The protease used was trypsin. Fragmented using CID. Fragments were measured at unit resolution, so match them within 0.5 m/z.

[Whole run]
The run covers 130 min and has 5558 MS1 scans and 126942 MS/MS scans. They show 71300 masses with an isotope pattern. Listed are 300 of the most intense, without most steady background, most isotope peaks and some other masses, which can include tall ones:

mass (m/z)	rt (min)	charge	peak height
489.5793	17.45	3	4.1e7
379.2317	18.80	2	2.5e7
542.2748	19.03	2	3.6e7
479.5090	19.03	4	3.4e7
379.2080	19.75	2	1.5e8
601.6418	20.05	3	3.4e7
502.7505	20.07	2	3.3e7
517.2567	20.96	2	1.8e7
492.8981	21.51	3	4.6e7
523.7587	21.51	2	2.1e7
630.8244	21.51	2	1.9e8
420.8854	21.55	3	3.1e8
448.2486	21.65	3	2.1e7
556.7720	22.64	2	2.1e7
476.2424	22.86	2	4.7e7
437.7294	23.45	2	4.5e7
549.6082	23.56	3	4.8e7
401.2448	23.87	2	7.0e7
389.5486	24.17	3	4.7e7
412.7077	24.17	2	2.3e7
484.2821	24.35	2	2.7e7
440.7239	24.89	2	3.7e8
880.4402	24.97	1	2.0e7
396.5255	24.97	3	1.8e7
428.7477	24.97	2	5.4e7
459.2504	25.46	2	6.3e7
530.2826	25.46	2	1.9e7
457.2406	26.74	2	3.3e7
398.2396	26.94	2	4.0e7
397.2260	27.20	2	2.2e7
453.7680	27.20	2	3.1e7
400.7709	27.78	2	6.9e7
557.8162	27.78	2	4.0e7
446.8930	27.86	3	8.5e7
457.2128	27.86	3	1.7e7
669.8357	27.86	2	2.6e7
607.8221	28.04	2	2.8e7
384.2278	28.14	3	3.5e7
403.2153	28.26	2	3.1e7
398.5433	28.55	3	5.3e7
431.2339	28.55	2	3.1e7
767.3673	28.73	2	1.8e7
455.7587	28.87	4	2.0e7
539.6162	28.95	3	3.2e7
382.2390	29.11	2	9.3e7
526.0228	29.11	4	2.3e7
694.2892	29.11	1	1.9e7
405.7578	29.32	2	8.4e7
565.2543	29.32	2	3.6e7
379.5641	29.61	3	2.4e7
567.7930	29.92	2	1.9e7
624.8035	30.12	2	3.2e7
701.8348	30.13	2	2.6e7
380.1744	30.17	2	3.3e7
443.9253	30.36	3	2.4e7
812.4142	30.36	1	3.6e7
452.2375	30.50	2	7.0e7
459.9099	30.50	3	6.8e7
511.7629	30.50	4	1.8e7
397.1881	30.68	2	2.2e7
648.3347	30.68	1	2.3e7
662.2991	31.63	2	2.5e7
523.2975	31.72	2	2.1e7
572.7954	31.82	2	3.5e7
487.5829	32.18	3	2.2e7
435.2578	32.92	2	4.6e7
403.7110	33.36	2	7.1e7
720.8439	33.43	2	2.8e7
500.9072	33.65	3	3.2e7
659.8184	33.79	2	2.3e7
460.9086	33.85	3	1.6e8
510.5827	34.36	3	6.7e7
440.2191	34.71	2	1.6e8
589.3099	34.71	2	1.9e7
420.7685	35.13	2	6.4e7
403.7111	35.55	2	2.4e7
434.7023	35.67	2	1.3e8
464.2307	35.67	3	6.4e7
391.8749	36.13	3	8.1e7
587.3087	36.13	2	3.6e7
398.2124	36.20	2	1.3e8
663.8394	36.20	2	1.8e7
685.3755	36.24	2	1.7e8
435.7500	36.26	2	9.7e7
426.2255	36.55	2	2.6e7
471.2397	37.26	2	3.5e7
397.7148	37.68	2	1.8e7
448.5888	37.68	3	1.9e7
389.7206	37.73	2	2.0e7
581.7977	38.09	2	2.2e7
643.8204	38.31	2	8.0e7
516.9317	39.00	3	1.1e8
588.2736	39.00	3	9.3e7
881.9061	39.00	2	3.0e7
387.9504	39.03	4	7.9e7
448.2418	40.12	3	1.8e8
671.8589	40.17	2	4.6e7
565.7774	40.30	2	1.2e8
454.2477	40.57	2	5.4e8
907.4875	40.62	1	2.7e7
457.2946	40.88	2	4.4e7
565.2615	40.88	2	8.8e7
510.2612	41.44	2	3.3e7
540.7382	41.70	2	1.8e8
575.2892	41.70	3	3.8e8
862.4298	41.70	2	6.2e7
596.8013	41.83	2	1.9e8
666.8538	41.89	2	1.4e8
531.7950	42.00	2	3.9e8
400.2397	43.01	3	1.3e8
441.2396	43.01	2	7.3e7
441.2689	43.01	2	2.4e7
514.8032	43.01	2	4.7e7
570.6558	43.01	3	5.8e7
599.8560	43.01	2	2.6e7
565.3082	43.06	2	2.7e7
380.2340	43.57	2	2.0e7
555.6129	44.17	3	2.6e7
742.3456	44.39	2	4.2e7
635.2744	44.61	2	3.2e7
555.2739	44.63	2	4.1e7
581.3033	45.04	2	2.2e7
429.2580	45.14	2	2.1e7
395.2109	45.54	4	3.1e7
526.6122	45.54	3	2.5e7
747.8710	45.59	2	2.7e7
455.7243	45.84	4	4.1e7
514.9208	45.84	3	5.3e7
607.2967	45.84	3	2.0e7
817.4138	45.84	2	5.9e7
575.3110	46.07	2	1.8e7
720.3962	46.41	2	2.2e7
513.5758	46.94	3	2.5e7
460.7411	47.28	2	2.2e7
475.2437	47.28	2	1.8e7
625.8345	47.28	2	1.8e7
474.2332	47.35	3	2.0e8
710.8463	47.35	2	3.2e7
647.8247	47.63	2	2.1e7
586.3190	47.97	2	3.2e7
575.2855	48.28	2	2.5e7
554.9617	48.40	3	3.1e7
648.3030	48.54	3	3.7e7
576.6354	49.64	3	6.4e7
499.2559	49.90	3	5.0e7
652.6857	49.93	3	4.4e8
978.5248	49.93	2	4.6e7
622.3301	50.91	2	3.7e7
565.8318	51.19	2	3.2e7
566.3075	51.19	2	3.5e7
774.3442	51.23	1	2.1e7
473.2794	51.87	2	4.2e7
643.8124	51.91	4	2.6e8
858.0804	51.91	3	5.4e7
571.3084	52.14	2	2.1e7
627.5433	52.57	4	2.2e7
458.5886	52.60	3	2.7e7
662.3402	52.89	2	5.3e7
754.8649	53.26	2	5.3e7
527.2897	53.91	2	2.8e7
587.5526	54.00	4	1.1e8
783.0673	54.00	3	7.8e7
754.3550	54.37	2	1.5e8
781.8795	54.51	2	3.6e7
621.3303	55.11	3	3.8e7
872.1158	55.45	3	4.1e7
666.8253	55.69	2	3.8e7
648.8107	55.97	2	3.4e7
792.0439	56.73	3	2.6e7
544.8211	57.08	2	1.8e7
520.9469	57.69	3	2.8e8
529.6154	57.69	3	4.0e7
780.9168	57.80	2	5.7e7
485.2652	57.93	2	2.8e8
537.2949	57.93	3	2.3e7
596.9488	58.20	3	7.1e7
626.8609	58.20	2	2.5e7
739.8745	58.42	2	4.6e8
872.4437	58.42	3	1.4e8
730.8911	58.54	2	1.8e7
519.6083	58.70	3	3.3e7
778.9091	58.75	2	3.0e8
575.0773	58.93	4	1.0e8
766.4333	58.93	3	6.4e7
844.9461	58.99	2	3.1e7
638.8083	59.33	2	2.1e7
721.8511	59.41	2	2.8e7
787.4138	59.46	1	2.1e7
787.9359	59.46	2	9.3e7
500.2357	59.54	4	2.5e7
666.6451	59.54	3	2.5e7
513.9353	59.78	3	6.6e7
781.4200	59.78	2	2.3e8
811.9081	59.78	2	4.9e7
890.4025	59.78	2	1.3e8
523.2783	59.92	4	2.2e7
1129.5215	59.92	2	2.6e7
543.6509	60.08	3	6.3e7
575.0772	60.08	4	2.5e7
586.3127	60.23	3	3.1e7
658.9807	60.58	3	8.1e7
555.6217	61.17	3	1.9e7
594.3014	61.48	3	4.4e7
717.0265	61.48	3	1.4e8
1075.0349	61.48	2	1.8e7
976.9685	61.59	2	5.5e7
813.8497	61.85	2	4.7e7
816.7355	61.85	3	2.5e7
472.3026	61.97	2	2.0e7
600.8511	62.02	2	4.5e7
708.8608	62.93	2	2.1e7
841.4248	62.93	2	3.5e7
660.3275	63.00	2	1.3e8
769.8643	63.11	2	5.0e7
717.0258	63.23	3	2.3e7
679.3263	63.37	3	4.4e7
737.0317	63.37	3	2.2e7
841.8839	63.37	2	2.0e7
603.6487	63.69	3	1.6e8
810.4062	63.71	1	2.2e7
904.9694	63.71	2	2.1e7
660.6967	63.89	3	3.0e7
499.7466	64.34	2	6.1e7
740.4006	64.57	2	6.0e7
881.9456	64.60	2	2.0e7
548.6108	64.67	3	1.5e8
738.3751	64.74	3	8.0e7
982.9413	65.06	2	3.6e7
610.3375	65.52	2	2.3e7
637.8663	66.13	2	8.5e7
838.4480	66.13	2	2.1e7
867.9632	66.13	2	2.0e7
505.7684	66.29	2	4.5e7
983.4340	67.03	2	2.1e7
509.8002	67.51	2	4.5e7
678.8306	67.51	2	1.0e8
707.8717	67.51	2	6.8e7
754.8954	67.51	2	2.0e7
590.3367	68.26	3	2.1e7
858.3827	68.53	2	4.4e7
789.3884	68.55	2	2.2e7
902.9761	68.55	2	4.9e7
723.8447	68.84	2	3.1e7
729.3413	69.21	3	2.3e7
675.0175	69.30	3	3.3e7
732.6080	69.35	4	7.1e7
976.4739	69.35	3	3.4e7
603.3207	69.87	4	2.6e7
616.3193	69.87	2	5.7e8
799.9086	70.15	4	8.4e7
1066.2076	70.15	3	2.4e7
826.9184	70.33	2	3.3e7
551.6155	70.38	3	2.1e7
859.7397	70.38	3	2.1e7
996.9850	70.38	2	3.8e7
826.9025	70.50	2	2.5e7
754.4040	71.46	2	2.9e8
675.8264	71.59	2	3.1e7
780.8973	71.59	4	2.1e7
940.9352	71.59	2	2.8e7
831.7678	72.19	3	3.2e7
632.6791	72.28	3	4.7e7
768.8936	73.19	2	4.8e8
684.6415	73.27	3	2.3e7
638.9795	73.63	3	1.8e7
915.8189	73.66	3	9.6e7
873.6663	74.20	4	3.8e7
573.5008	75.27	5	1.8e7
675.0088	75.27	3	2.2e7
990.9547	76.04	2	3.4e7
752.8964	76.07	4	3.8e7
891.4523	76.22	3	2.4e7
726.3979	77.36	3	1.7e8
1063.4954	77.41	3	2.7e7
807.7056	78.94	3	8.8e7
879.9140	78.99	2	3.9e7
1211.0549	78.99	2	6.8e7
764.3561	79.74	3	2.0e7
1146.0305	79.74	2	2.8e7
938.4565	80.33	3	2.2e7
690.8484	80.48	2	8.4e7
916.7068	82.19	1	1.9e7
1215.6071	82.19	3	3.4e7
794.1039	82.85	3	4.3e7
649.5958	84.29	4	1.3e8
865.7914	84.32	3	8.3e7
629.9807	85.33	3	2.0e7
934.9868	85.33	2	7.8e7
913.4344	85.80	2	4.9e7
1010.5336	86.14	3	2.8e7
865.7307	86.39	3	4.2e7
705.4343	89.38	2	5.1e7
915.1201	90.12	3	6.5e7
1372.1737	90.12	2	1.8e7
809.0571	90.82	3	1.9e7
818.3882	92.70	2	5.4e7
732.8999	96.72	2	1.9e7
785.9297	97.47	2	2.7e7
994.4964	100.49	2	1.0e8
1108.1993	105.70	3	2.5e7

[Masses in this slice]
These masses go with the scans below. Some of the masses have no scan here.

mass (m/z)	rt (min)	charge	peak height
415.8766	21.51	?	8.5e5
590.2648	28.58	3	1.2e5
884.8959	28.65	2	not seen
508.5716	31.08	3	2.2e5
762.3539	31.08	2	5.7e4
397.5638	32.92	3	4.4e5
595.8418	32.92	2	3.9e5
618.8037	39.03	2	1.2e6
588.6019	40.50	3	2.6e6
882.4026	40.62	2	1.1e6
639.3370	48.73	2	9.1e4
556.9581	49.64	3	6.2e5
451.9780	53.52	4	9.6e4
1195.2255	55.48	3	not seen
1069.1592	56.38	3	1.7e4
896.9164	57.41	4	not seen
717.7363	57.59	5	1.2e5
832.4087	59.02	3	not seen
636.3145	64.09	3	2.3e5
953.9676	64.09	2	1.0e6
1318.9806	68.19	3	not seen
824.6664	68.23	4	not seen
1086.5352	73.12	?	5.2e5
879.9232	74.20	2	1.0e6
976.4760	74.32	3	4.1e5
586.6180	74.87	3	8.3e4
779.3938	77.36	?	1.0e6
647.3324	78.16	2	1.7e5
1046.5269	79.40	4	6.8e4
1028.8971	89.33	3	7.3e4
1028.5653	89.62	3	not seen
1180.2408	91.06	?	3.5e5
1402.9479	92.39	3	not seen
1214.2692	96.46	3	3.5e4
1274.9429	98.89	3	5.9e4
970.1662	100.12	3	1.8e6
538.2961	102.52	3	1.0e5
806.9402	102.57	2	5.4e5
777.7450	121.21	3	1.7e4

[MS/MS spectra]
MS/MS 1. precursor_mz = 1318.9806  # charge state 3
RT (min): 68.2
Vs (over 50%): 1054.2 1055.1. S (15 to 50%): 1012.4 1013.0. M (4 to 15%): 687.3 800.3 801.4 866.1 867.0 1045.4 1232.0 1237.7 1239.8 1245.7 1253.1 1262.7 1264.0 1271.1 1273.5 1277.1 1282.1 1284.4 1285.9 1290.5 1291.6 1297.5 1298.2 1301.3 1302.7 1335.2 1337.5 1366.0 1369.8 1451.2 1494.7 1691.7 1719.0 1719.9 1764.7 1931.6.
Candidate peptides: {"GPYSNPYSTSYSGPYPAAAPPVPASNYPTISRPLVC[+57.0215]R": 0.60}
Matched peaks: 800.3 y6, 866.1 b8, 867.0 b8 M+1, 1013.0 y18++, 1054.2 b10, 1055.1 b10 M+1, 1232.0 b25-H2O++ or b25-NH3++, 1451.2 y27++, 1494.7 y28++, 1719.0 y32++, 1931.6 b19

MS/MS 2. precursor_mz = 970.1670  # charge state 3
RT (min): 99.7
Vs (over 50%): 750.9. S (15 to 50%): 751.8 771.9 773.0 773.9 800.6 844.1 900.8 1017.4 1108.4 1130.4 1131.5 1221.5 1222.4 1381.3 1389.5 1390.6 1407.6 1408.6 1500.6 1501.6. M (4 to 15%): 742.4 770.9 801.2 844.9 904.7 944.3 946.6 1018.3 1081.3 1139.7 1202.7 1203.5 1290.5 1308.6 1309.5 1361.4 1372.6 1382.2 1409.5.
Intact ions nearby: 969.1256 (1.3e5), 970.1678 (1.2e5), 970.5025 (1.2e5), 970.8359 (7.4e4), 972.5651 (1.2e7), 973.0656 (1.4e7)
Candidate peptides: {"GLYGINEDVFLSVPC[+57.0215]ILGQN[+0.9840]GISDVVK via the M+1 peak": 0.90}
Matched peaks: 750.9 y14++, 800.6 y15++, 844.1 y16++, 900.8 y17++, 944.3 b9-NH3, 1017.4 y10, 1018.3 y10 M+1, 1081.3 y20++, 1108.4 b10, 1130.4 y11, 1202.7 y22++, 1221.5 b11, 1290.5 b12-H2O, 1308.6 b12, 1381.3 b26++, 1407.6 b13, 1408.6 b13 M+1, 1500.6 y14, 1501.6 y14 M+1

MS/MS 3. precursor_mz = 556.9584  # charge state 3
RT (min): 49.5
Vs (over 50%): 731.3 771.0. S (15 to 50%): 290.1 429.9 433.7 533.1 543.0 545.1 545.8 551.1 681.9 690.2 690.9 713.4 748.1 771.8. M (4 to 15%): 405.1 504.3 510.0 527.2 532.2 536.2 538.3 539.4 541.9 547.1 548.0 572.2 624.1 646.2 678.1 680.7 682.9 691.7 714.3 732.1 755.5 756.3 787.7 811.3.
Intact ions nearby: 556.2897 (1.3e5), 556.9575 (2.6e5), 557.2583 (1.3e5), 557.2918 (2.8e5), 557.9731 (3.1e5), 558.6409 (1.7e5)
Candidate peptides: {"KDAGFYEVILKDDR": 0.99}
Matched peaks: 290.1 y2, 405.1 y3, 429.9 y7++, 533.1 y4, 551.1 p-H2O+++, 646.2 y5, 678.1 y11++, 690.2 b12++, 713.4 y12++, 748.1 b13++, 771.0 y13++, 811.3 b7

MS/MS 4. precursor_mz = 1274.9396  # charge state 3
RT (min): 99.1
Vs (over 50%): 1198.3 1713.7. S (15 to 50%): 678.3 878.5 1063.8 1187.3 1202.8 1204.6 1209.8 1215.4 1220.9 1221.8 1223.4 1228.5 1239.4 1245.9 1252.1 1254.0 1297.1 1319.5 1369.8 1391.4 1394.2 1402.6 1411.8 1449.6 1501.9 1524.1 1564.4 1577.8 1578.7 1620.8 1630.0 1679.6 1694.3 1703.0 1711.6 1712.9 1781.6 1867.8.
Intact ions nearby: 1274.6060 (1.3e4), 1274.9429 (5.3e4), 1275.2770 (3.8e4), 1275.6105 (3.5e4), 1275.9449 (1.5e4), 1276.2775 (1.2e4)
Candidate peptides: {"NPWPNVDAHSGVLLQYYGMTEMNYYTVLFGVSR via the M+1 peak": 0.45, "NPWPN[+0.9840]VDAHSGVLLQYYGMTEMNYYTVLFGVSR": 0.20, "N[+0.9840]PWPNVDAHSGVLLQYYGMTEMNYYTVLFGVSR": 0.15, "NPWPNVDAHSGVLLQ[+0.9840]YYGMTEMNYYTVLFGVSR": 0.10}
Matched peaks under the best match: 678.3 y6, 878.5 y8, 1187.3 b21++, 1204.6 y10, 1252.1 b22++, 1391.4 b24++, 1449.6 y12, 1578.7 y13, 1679.6 y14, 1703.0 b29++, 1712.9 y30++, 1867.8 y16

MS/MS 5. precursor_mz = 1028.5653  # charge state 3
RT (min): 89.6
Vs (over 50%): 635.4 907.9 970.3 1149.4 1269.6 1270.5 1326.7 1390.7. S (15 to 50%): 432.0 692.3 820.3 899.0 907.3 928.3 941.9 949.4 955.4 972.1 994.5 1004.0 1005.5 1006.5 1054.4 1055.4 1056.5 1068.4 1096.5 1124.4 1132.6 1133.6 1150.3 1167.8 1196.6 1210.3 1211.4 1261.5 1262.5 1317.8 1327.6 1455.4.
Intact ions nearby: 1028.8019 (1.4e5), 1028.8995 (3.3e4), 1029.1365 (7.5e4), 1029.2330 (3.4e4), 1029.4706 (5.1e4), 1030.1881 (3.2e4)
Candidate peptides: {"ALSHILQTPIEILQADAPPIIVGEEYPR": 0.60}
Matched peaks: 635.4 b6, 899.0 b17-H2O++, 907.9 b17++, 1005.5 y18++ or b19++, 1167.8 b22++, 1196.6 b23++, 1269.6 y11, 1270.5 y11 M+1, 1455.4 b27++

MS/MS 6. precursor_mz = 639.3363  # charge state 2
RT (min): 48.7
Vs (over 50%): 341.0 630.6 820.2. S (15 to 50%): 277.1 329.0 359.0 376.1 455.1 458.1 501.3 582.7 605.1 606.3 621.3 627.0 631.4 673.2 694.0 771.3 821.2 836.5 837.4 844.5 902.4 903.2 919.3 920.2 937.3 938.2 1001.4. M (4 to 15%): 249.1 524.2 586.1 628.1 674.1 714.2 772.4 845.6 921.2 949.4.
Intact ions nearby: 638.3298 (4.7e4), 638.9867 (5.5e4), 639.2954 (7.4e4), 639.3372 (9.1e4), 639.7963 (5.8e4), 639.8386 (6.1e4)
Candidate peptides: {"LYVMGGSQLGPR": 0.99}
Matched peaks: 249.1 a2, 277.1 b2, 329.0 y3, 376.1 b3, 501.3 y10++, 582.7 y11++, 621.3 b6, 630.6 p-H2O++, 714.2 y7, 771.3 y8, 772.4 y8 M+1, 836.5 b8, 902.4 y9, 903.2 y9 M+1, 949.4 b9, 1001.4 y10

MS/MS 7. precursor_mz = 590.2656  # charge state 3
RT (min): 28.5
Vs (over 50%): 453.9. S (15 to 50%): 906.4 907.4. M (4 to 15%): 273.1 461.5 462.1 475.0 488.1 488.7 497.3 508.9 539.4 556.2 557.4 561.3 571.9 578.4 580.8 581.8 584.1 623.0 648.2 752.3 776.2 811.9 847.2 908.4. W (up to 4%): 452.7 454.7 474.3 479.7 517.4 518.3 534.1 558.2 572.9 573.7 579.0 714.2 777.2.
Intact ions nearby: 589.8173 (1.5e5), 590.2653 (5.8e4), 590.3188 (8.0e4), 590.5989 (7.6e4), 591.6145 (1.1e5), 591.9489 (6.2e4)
Candidate peptides: {"ERMEQFTAQNEEEK": 0.90}
Matched peaks: 497.3 b8++, 534.1 y4, 561.3 b9++, 648.2 y5, 776.2 y6, 777.2 y6 M+1, 847.2 y7

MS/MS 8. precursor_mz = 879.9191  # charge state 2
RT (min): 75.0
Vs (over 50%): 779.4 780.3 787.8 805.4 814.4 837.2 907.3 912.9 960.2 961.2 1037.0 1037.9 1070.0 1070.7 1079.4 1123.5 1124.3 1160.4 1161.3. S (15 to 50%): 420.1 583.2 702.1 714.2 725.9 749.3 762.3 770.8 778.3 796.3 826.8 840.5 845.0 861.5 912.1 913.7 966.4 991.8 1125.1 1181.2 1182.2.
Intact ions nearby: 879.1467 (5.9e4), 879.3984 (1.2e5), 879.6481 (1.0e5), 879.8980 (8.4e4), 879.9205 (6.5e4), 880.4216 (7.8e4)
Candidate peptides: {"TVVGQITVDMMYGGMR via the M+1 peak": 0.90}
Matched peaks: 420.1 y4, 583.2 y5, 714.2 y6, 779.4 y14++, 845.0 y7, 960.2 y8, 961.2 y8 M+1, 1160.4 y10, 1161.3 y10 M+1

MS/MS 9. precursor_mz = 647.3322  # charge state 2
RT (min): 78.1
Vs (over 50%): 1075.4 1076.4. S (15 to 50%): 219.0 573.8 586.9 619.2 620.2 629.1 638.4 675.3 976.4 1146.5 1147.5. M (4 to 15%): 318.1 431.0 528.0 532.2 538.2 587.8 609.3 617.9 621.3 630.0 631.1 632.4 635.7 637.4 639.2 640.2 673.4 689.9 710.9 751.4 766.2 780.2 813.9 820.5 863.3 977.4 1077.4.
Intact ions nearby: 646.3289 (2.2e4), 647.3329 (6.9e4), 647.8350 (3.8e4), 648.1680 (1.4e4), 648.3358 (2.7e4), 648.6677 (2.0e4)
Candidate peptides: {"IGVEEFSTLVAE": 0.99}
Matched peaks: 219.0 y2, 318.1 y3, 431.0 y4, 528.0 b5, 532.2 y5, 619.2 y6, 620.2 y6 M+1, 638.4 p-H2O++, 675.3 b6, 766.2 y7, 863.3 b8, 976.4 b9, 977.4 b9 M+1, 1075.4 b10, 1076.4 b10 M+1, 1146.5 b11, 1147.5 b11 M+1

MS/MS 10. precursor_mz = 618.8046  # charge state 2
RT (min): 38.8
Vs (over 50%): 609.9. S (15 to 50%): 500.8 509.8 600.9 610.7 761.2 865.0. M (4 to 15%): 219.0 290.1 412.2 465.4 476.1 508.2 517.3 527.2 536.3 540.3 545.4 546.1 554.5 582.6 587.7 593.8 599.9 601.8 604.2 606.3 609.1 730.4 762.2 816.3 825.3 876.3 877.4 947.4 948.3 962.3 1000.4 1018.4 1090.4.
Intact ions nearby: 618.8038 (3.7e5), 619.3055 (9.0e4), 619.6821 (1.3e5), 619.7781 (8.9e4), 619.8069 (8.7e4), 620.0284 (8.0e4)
Candidate peptides: {"FAAADSFDHKK": 0.99}
Matched peaks: 219.0 b2, 290.1 b3, 412.2 y3, 476.1 b5, 500.8 y9-H2O++, 509.8 y9++, 527.2 y4, 545.4 y10++, 609.9 p-H2O++, 761.2 y6, 762.2 y6 M+1, 825.3 b8, 876.3 y7, 877.4 y7 M+1, 947.4 y8, 962.3 b9, 1000.4 y9-H2O, 1018.4 y9, 1090.4 b10

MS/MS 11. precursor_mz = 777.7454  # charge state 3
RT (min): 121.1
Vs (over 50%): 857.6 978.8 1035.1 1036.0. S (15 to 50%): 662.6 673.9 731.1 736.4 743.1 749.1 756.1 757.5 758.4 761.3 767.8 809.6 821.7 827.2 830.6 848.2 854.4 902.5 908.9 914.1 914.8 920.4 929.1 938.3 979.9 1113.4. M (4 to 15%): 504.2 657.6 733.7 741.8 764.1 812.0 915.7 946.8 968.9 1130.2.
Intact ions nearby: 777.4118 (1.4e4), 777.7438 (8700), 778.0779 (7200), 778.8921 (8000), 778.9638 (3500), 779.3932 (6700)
Candidate peptides: {"NFLELAESILEYFRPYLGR via the M+1 peak": 0.99}
Matched peaks: 504.2 b4, 657.6 y10++, 757.5 y12++, 761.3 y6, 857.6 y14++, 914.1 y15++, 978.8 y16++, 1035.1 y17++

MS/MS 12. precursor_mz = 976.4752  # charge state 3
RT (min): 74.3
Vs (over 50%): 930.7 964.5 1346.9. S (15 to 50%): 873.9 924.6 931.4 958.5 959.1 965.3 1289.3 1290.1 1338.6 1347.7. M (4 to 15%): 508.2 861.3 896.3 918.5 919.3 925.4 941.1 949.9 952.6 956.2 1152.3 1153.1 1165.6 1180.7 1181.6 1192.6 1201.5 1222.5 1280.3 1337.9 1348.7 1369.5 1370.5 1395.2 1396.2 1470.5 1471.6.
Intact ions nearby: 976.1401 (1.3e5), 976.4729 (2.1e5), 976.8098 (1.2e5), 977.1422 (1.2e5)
Candidate peptides: {"HPN[+0.9840]GTQETILLNHTFNETQIEWFR via the M+1 peak": 0.40}
Matched peaks: 930.7 y23+++, 1222.5 y9, 1280.3 y21-H2O++, 1289.3 y21++, 1337.9 y22-H2O++, 1346.9 y22++, 1369.5 y10, 1395.2 y23++, 1470.5 y11, 1471.6 y11 M+1

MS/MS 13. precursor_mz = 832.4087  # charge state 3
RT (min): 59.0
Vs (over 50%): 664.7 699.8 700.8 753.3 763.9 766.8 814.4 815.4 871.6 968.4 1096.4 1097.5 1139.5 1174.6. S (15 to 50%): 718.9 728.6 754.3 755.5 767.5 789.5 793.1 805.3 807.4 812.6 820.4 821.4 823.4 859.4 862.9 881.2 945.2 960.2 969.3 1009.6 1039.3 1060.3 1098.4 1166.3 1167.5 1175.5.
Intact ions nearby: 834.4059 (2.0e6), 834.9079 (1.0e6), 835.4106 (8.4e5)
Candidate peptides: {"LSELDDRADALQAGASQFETSAAK via the M+1 peak": 0.90}
Matched peaks: 699.8 b13++, 728.6 b14++, 753.3 y7, 754.3 y7 M+1, 763.9 b15++, 807.4 b16++, 862.9 b17-NH3++ or b17-H2O++, 871.6 b17++, 881.2 y8, 945.2 b18++, 968.4 y9, 969.3 y9 M+1, 1009.6 b19++, 1039.3 y10, 1060.3 b20++, 1096.4 y11, 1167.5 y12, 1174.6 b23++

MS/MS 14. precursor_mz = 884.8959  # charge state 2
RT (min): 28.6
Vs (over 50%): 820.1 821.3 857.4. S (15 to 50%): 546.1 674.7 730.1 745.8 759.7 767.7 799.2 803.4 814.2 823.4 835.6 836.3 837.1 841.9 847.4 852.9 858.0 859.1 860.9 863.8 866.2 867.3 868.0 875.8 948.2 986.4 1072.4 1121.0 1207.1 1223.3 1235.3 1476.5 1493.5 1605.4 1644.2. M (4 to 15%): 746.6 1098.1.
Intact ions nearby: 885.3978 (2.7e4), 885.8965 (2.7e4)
Candidate peptides: {"ERMEQFTAQNEEEK": 0.99}
Matched peaks: 546.1 b4, 803.4 b6-H2O or b13-NH3++, 820.1 y13++, 821.3 b6, 847.4 y7, 875.8 p-H2O++, 948.2 y8, 1223.3 y10, 1235.3 b10, 1476.5 b12-NH3, 1493.5 b12, 1605.4 b13-NH3

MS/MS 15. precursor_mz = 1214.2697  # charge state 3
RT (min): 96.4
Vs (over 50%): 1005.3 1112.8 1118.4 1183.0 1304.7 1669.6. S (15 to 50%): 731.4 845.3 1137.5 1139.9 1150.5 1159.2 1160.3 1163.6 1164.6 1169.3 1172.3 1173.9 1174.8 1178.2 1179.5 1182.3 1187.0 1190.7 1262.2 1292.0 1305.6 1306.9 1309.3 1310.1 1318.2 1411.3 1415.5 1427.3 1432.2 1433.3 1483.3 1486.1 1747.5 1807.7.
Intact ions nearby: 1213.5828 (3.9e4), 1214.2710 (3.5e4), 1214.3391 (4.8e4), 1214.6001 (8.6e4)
Candidate peptides: {"FVQIC[+57.0215]KEEDFMQLSPQELISVISNDSLNVEK via the M+1 peak": 0.40, "FVQ[+0.9840]IC[+57.0215]KEEDFMQLSPQELISVISNDSLNVEK": 0.10}
Matched peaks under the best match: 1005.3 y9, 1118.4 y10, 1172.3 y21++, 1304.7 y12, 1305.6 y12 M+1, 1318.2 b22++, 1427.3 b11, 1747.5 b30++

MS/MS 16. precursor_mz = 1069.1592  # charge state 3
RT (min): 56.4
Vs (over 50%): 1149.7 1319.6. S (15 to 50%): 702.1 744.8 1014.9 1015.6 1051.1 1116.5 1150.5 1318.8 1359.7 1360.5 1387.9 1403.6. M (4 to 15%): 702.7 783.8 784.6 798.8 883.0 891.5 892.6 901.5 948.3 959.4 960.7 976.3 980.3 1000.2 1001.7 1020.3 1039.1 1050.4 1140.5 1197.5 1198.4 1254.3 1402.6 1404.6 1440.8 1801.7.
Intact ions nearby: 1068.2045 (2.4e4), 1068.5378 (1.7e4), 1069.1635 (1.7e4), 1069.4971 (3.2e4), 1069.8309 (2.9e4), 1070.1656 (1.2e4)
Candidate peptides: {"[-17.0265]-QKEEAPLEPSC[+57.0215]SPGADHAAGEITSEIQNEK": 0.60}
Matched peaks: 891.5 b8-NH3, 892.6 b8-NH3 M+1, 948.3 y8, 980.3 b19++, 1140.5 y22-H2O++, 1149.7 y22++, 1318.8 y12, 1319.6 y25++

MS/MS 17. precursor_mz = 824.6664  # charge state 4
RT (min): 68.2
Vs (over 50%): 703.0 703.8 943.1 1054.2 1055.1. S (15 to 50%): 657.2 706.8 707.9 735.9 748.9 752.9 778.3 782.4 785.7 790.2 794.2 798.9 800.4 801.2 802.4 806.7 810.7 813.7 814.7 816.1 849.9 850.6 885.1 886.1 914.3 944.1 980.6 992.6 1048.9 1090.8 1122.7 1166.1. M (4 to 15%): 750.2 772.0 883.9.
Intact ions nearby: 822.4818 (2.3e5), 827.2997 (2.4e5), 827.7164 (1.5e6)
Candidate peptides: {"GIWHNDNKSFLVWVNEEDHLRVISMEK": 0.90}
Matched peaks: 748.9 y18+++, 800.4 y13++, 849.9 y14++, 943.1 y15++, 980.6 y24+++, 992.6 y16++, 1048.9 y17++, 1122.7 y18++, 1166.1 y19++

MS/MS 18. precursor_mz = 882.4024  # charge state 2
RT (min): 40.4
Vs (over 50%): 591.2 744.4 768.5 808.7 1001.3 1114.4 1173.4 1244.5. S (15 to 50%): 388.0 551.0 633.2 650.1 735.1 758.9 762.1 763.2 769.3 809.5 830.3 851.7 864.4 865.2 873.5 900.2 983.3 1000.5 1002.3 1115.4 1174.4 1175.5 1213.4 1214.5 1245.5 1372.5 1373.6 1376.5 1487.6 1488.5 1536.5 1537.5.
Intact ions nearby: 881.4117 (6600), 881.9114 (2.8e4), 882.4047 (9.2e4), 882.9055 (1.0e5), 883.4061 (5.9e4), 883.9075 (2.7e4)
Candidate peptides: {"NIC[+57.0215]YVITHGDAKDQ[+0.9840]E": 0.95}
Matched peaks: 388.0 b3, 551.0 b4, 591.2 y5, 633.2 b5-NH3, 650.1 b5, 744.4 b13++, 763.2 y7, 808.7 b14++, 864.4 b7, 865.2 b7 M+1, 873.5 p-H2O++, 900.2 y8, 983.3 b8-H2O, 1001.3 y9, 1002.3 y9 M+1, 1114.4 y10, 1115.4 y10 M+1, 1173.4 b10, 1174.4 b10 M+1, 1213.4 y11, 1214.5 y11 M+1, 1244.5 b11, 1245.5 b11 M+1, 1372.5 b12, 1373.6 b12 M+1, 1376.5 y12, 1487.6 b13, 1536.5 y13, 1537.5 y13 M+1

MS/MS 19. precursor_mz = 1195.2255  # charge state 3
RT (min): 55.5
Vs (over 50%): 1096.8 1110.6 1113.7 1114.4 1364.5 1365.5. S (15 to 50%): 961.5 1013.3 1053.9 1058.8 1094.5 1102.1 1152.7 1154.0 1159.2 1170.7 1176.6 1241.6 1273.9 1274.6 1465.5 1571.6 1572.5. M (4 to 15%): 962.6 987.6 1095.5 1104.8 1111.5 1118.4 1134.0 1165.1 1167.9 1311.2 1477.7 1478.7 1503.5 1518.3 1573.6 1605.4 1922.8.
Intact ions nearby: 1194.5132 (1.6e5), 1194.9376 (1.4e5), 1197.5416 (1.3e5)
Candidate peptides: {"RESEKENYLSEHC[+57.0215]PPLHIPGSMSEVQELC[+57.0215]K": 0.60}
Matched peaks: 961.5 y17++, 1053.9 b17++, 1159.2 b19++, 1274.6 y22++, 1364.5 y12, 1477.7 y13 or y25++, 1518.3 b26++

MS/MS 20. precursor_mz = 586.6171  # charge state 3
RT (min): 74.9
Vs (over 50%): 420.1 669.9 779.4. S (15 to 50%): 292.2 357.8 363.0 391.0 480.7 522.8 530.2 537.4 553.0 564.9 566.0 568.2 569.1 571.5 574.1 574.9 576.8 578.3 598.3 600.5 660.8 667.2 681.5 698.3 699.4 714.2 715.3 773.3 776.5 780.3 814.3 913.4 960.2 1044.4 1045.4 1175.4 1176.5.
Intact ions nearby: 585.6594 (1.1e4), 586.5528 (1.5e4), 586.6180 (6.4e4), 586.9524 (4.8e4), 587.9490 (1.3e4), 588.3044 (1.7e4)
Candidate peptides: {"TVVGQITVDMMYGGMR": 0.99}
Matched peaks: 292.2 y5++, 357.8 y6++, 363.0 y3, 420.1 y4, 480.7 y8++, 522.8 b10++, 530.2 y9++, 598.3 b6, 660.8 b12-H2O++, 669.9 b12++, 698.3 b13++, 714.2 y6, 779.4 y14++, 913.4 b9, 960.2 y8, 1044.4 b10, 1045.4 b10 M+1, 1175.4 b11, 1176.5 b11 M+1

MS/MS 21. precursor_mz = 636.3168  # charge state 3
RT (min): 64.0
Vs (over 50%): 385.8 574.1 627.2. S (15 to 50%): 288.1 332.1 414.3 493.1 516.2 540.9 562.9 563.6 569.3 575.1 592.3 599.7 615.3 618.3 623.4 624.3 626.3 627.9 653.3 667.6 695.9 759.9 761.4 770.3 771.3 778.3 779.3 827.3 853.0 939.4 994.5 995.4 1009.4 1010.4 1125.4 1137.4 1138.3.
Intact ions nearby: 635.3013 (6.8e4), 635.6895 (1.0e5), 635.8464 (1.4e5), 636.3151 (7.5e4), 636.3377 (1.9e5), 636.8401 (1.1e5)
Candidate peptides: {"FLGNNYLEEGPVGNDIR": 0.90}
Matched peaks: 288.1 y2, 385.8 y7++, 414.3 y8++, 540.9 b9++, 569.3 b10++, 574.1 y5, 575.1 y5 M+1, 599.7 y11++, 667.6 b12++, 695.9 b13++, 770.3 y7, 771.3 y7 M+1, 827.3 y8, 939.4 y9-NH3, 1137.4 b10, 1138.3 b10 M+1

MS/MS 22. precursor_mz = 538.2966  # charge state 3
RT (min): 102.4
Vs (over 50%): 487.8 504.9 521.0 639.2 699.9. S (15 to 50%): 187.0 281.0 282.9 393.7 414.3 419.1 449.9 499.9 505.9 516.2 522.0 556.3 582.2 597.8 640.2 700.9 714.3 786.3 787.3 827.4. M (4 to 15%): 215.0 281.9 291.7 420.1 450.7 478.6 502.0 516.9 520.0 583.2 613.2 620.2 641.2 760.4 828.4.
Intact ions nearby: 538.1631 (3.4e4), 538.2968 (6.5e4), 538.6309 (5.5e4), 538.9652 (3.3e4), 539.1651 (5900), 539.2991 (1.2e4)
Candidate peptides: {"DVSSIIVLFGYPFR": 0.99}
Matched peaks: 187.0 a2, 215.0 b2, 291.7 y4++, 393.7 y6++, 414.3 b8++, 419.1 y3, 420.1 y3 M+1, 478.6 b9-H2O++, 487.8 b9++, 499.9 y8++, 502.0 b5, 516.2 b10++, 556.3 y9++, 582.2 y4, 583.2 y4 M+1, 597.8 b11++, 613.2 y10++, 639.2 y5, 640.2 y5 M+1, 699.9 y12++, 714.3 b7, 786.3 y6, 787.3 y6 M+1, 827.4 b8, 828.4 b8 M+1

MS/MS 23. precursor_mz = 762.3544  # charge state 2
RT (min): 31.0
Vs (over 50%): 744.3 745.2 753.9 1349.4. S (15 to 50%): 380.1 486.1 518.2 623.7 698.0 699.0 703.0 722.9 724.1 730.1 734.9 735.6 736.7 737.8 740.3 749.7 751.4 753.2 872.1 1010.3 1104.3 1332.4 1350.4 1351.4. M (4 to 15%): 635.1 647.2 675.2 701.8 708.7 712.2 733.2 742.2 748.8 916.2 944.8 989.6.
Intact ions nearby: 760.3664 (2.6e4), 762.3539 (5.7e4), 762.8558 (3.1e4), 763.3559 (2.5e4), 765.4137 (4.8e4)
Candidate peptides: {"RNNEMVQFNTDR": 0.90}
Matched peaks: 486.1 a4, 635.1 y5-NH3, 675.2 b11++ or y11-H2O++, 744.3 b6, 753.2 p-H2O++, 872.1 b7, 1010.3 y8, 1332.4 b11-NH3, 1349.4 b11, 1350.4 b11 M+1

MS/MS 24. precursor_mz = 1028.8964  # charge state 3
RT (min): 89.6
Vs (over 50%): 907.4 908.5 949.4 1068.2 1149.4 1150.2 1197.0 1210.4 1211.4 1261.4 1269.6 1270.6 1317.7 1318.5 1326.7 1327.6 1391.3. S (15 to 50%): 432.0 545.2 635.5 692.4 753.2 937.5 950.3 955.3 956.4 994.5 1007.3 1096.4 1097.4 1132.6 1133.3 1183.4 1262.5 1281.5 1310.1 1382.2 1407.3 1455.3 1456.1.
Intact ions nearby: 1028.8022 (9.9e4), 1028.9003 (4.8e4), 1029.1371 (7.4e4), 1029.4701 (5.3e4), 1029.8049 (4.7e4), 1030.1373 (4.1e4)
Candidate peptides: no confident match

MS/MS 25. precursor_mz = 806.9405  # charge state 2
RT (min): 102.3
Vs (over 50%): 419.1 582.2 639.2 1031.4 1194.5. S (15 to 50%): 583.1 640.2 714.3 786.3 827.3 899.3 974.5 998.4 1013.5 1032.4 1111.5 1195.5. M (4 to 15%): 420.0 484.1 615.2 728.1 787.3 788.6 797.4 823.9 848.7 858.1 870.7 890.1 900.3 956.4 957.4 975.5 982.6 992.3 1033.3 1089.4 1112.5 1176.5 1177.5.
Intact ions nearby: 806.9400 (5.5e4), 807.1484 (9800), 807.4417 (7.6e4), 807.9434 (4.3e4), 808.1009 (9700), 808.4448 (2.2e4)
The same neutral mass as scan 22, at another charge and at about the same time. The peaks in common include that scan's b7, b8, y3, y4, y5 and y6.
Candidate peptides: {"DVSSIIVLFGYPFR": 0.99}
Matched peaks: 419.1 y3, 420.0 y3 M+1, 484.1 b5-H2O, 582.2 y4, 583.1 y4 M+1, 615.2 b6, 639.2 y5, 640.2 y5 M+1, 714.3 b7, 786.3 y6, 787.3 y6 M+1, 827.3 b8, 899.3 y7, 900.3 y7 M+1, 956.4 b9-H2O, 957.4 b9-H2O M+1, 974.5 b9, 975.5 b9 M+1, 998.4 y8, 1013.5 b10-H2O, 1031.4 b10, 1032.4 b10 M+1, 1111.5 y9, 1112.5 y9 M+1, 1176.5 b11-H2O, 1194.5 b11, 1195.5 b11 M+1

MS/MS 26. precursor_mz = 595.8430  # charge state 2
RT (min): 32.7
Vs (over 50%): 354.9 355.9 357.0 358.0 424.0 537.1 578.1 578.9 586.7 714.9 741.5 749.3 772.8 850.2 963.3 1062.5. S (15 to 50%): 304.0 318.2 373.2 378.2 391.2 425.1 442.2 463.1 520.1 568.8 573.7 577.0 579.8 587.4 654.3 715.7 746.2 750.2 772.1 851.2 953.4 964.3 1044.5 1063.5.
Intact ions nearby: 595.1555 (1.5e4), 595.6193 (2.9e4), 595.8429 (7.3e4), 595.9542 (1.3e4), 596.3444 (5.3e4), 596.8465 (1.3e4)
Candidate peptides: {"KVLTPDLYNK": 0.99}
Matched peaks: 424.0 y3, 442.2 b4, 520.1 y4-NH3, 537.1 y4, 586.7 p-H2O++, 654.3 b6, 749.3 y6, 750.2 y6 M+1, 850.2 y7, 851.2 y7 M+1, 963.3 y8, 964.3 y8 M+1, 1044.5 b9, 1062.5 y9, 1063.5 y9 M+1

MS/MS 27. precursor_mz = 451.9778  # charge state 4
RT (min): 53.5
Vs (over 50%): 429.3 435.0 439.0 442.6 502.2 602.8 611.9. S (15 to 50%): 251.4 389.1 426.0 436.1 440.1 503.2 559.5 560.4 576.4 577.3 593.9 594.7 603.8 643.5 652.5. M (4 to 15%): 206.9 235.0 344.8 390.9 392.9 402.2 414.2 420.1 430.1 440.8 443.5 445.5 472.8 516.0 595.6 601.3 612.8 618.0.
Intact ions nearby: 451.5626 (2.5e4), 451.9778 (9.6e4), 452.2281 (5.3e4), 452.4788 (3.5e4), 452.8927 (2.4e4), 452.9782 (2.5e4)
Candidate peptides: {"HFRDEELSCSVLELK": 0.55, "YSQHDMNKALDLELK": 0.40}
Another sequence also explains some of the peaks.
Matched peaks under the best match: 344.8 y6++, 389.1 y3, 402.2 b10+++, 502.2 y4, 503.2 y4 M+1, 516.0 b13+++, 559.5 b9++, 593.9 b10-H2O++, 601.3 y5, 602.8 b10++, 652.5 b11++

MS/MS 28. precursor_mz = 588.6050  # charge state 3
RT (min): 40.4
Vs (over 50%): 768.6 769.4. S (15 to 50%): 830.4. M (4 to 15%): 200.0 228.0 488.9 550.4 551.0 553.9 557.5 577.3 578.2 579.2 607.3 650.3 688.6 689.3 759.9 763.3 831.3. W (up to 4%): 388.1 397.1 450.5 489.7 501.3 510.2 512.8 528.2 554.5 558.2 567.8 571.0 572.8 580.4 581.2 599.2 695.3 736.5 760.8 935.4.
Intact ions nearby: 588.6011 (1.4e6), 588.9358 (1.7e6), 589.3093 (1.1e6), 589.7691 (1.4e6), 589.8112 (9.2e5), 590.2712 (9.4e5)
Candidate peptides: {"NIC[+57.0215]YVITHGDAKDQ[+0.9840]E": 0.75, "NIC[+57.0215]YVITHGDAKDQE via the M+1 peak": 0.10}
A deamidated peptide is hard to tell from a heavier isotope of the unmodified one.
Matched peaks under the best match: 200.0 a2, 228.0 b2, 388.1 b3, 579.2 b10-NH3++, 607.3 y11++, 650.3 b5, 688.6 y12++, 759.9 y13-H2O++, 768.6 y13++

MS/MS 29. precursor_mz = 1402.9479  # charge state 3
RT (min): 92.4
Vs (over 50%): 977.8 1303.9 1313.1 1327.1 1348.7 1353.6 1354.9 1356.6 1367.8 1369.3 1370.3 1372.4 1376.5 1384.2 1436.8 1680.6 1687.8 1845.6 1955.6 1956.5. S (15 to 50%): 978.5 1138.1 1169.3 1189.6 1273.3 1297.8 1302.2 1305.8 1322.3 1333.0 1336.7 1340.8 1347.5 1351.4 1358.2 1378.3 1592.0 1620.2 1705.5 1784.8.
Candidate peptides: {"HC[+57.0215]GYLALVTSLSC[+57.0215]GADWVFIPEC[+57.0215]PPDDDWEEHLC[+57.0215]R via the M+2 peak": 0.50}
Matched peaks: 1367.8 b24++, 1372.4 y22++

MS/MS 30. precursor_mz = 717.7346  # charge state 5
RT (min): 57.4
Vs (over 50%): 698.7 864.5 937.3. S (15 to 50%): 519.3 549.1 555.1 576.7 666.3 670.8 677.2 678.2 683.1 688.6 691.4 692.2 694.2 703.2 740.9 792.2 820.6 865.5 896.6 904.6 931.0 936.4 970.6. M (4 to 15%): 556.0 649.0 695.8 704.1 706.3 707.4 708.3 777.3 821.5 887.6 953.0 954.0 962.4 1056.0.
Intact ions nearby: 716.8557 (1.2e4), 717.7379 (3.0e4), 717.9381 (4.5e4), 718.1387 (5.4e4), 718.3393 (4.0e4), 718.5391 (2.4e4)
Candidate peptides: {"RESEKENYLSEHC[+57.0215]PPLHIPGSMSEVQ[+0.9840]ELC[+57.0215]K": 0.20, "RESEKEN[+0.9840]YLSEHC[+57.0215]PPLHIPGSMSEVQELC[+57.0215]K": 0.15, "R[+0.9840]ESEKENYLSEHC[+57.0215]PPLHIPGSMSEVQELC[+57.0215]K": 0.15}
The peaks do not settle the modification site.
Matched peaks under the best match: 549.1 y4, 703.2 b17+++, 740.9 y19+++ or b18+++, 777.3 y6

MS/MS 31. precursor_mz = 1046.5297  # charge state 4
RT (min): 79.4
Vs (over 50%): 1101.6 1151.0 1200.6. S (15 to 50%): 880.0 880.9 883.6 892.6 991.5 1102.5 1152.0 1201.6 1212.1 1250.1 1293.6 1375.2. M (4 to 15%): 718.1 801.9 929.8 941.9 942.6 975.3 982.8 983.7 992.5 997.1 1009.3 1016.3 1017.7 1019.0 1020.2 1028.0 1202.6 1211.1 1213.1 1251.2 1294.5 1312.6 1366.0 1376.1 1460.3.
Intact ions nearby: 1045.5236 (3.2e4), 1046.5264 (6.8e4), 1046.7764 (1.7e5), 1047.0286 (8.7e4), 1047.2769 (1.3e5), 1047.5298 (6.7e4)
Candidate peptides: {"VILKEPDLQDLGIYSVVVPDADEDTSASHTLTEEELNK": 0.90}
Matched peaks: 718.1 b13++, 892.6 b16++, 941.9 b17++, 975.3 y8, 991.5 b18++, 1101.6 y20++, 1151.0 y21++, 1200.6 y22++, 1250.1 y23++, 1293.6 y24++, 1312.6 b24++, 1375.2 y25++, 1460.3 y27++

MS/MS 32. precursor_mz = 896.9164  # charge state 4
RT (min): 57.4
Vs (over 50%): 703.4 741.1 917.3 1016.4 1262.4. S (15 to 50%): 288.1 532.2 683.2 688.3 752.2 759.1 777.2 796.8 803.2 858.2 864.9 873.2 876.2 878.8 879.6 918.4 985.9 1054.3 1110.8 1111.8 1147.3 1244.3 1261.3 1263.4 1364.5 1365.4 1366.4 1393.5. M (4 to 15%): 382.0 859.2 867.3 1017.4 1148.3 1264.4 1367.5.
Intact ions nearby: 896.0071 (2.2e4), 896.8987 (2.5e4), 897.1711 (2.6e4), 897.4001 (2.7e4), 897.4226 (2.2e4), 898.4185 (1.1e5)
Candidate peptides: {"RESEKENYLSEHC[+57.0215]PPLHIPGSMSEVQ[+0.9840]ELC[+57.0215]K": 0.35, "RESEKEN[+0.9840]YLSEHC[+57.0215]PPLHIPGSMSEVQELC[+57.0215]K": 0.25, "R[+0.9840]ESEKENYLSEHC[+57.0215]PPLHIPGSMSEVQELC[+57.0215]K": 0.05}
The peaks do not settle the modification site.
Matched peaks under the best match: 532.2 y4-NH3, 683.2 b11++ or y12++, 752.2 b12++, 759.1 b6, 777.2 y6, 864.9 y15++ or b22+++, 873.2 b7, 985.9 y25+++ or b16++, 1054.3 b17++, 1110.8 b18++ or y19++, 1365.4 y12 or b11

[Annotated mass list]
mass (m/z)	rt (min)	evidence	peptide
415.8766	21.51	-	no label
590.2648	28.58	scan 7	ERMEQFTAQNEEEK
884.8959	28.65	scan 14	ERMEQFTAQNEEEK
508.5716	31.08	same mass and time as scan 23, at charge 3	RNNEMVQFNTDR
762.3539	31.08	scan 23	RNNEMVQFNTDR
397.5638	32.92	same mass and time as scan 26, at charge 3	KVLTPDLYNK
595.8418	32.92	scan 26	KVLTPDLYNK
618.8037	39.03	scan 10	FAAADSFDHKK
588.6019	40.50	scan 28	NIC[+57.0215]YVITHGDAKDQ[+0.9840]E (uncertain)
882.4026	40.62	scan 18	NIC[+57.0215]YVITHGDAKDQ[+0.9840]E
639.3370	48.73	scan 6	LYVMGGSQLGPR
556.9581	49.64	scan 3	KDAGFYEVILKDDR
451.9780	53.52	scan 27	HFRDEELSCSVLELK (uncertain)
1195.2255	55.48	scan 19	RESEKENYLSEHC[+57.0215]PPLHIPGSMSEVQELC[+57.0215]K (uncertain)
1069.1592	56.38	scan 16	[-17.0265]-QKEEAPLEPSC[+57.0215]SPGADHAAGEITSEIQNEK (uncertain)
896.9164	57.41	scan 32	RESEKENYLSEHC[+57.0215]PPLHIPGSMSEVQ[+0.9840]ELC[+57.0215]K (only a guess)
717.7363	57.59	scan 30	RESEKENYLSEHC[+57.0215]PPLHIPGSMSEVQ[+0.9840]ELC[+57.0215]K (only a guess)
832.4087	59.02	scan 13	LSELDDRADALQAGASQFETSAAK via the M+1 peak
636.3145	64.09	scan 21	FLGNNYLEEGPVGNDIR
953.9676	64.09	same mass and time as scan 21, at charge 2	FLGNNYLEEGPVGNDIR
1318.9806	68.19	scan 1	GPYSNPYSTSYSGPYPAAAPPVPASNYPTISRPLVC[+57.0215]R (uncertain)
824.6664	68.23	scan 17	GIWHNDNKSFLVWVNEEDHLRVISMEK
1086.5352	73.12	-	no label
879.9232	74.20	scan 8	TVVGQITVDMMYGGMR via the M+1 peak
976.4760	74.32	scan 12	HPN[+0.9840]GTQETILLNHTFNETQIEWFR via the M+1 peak (only a guess)
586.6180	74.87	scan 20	TVVGQITVDMMYGGMR
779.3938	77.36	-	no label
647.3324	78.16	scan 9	IGVEEFSTLVAE
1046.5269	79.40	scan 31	VILKEPDLQDLGIYSVVVPDADEDTSASHTLTEEELNK
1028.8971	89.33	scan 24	no label
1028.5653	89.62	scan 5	ALSHILQTPIEILQADAPPIIVGEEYPR (uncertain)
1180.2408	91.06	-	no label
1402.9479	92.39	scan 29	HC[+57.0215]GYLALVTSLSC[+57.0215]GADWVFIPEC[+57.0215]PPDDDWEEHLC[+57.0215]R via the M+2 peak (only a guess)
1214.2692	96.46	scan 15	FVQIC[+57.0215]KEEDFMQLSPQELISVISNDSLNVEK via the M+1 peak (only a guess)
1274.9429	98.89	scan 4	NPWPNVDAHSGVLLQYYGMTEMNYYTVLFGVSR via the M+1 peak (modification uncertain)
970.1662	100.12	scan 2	GLYGINEDVFLSVPC[+57.0215]ILGQN[+0.9840]GISDVVK via the M+1 peak
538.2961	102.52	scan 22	DVSSIIVLFGYPFR
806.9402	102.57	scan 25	DVSSIIVLFGYPFR
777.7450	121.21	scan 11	NFLELAESILEYFRPYLGR via the M+1 peak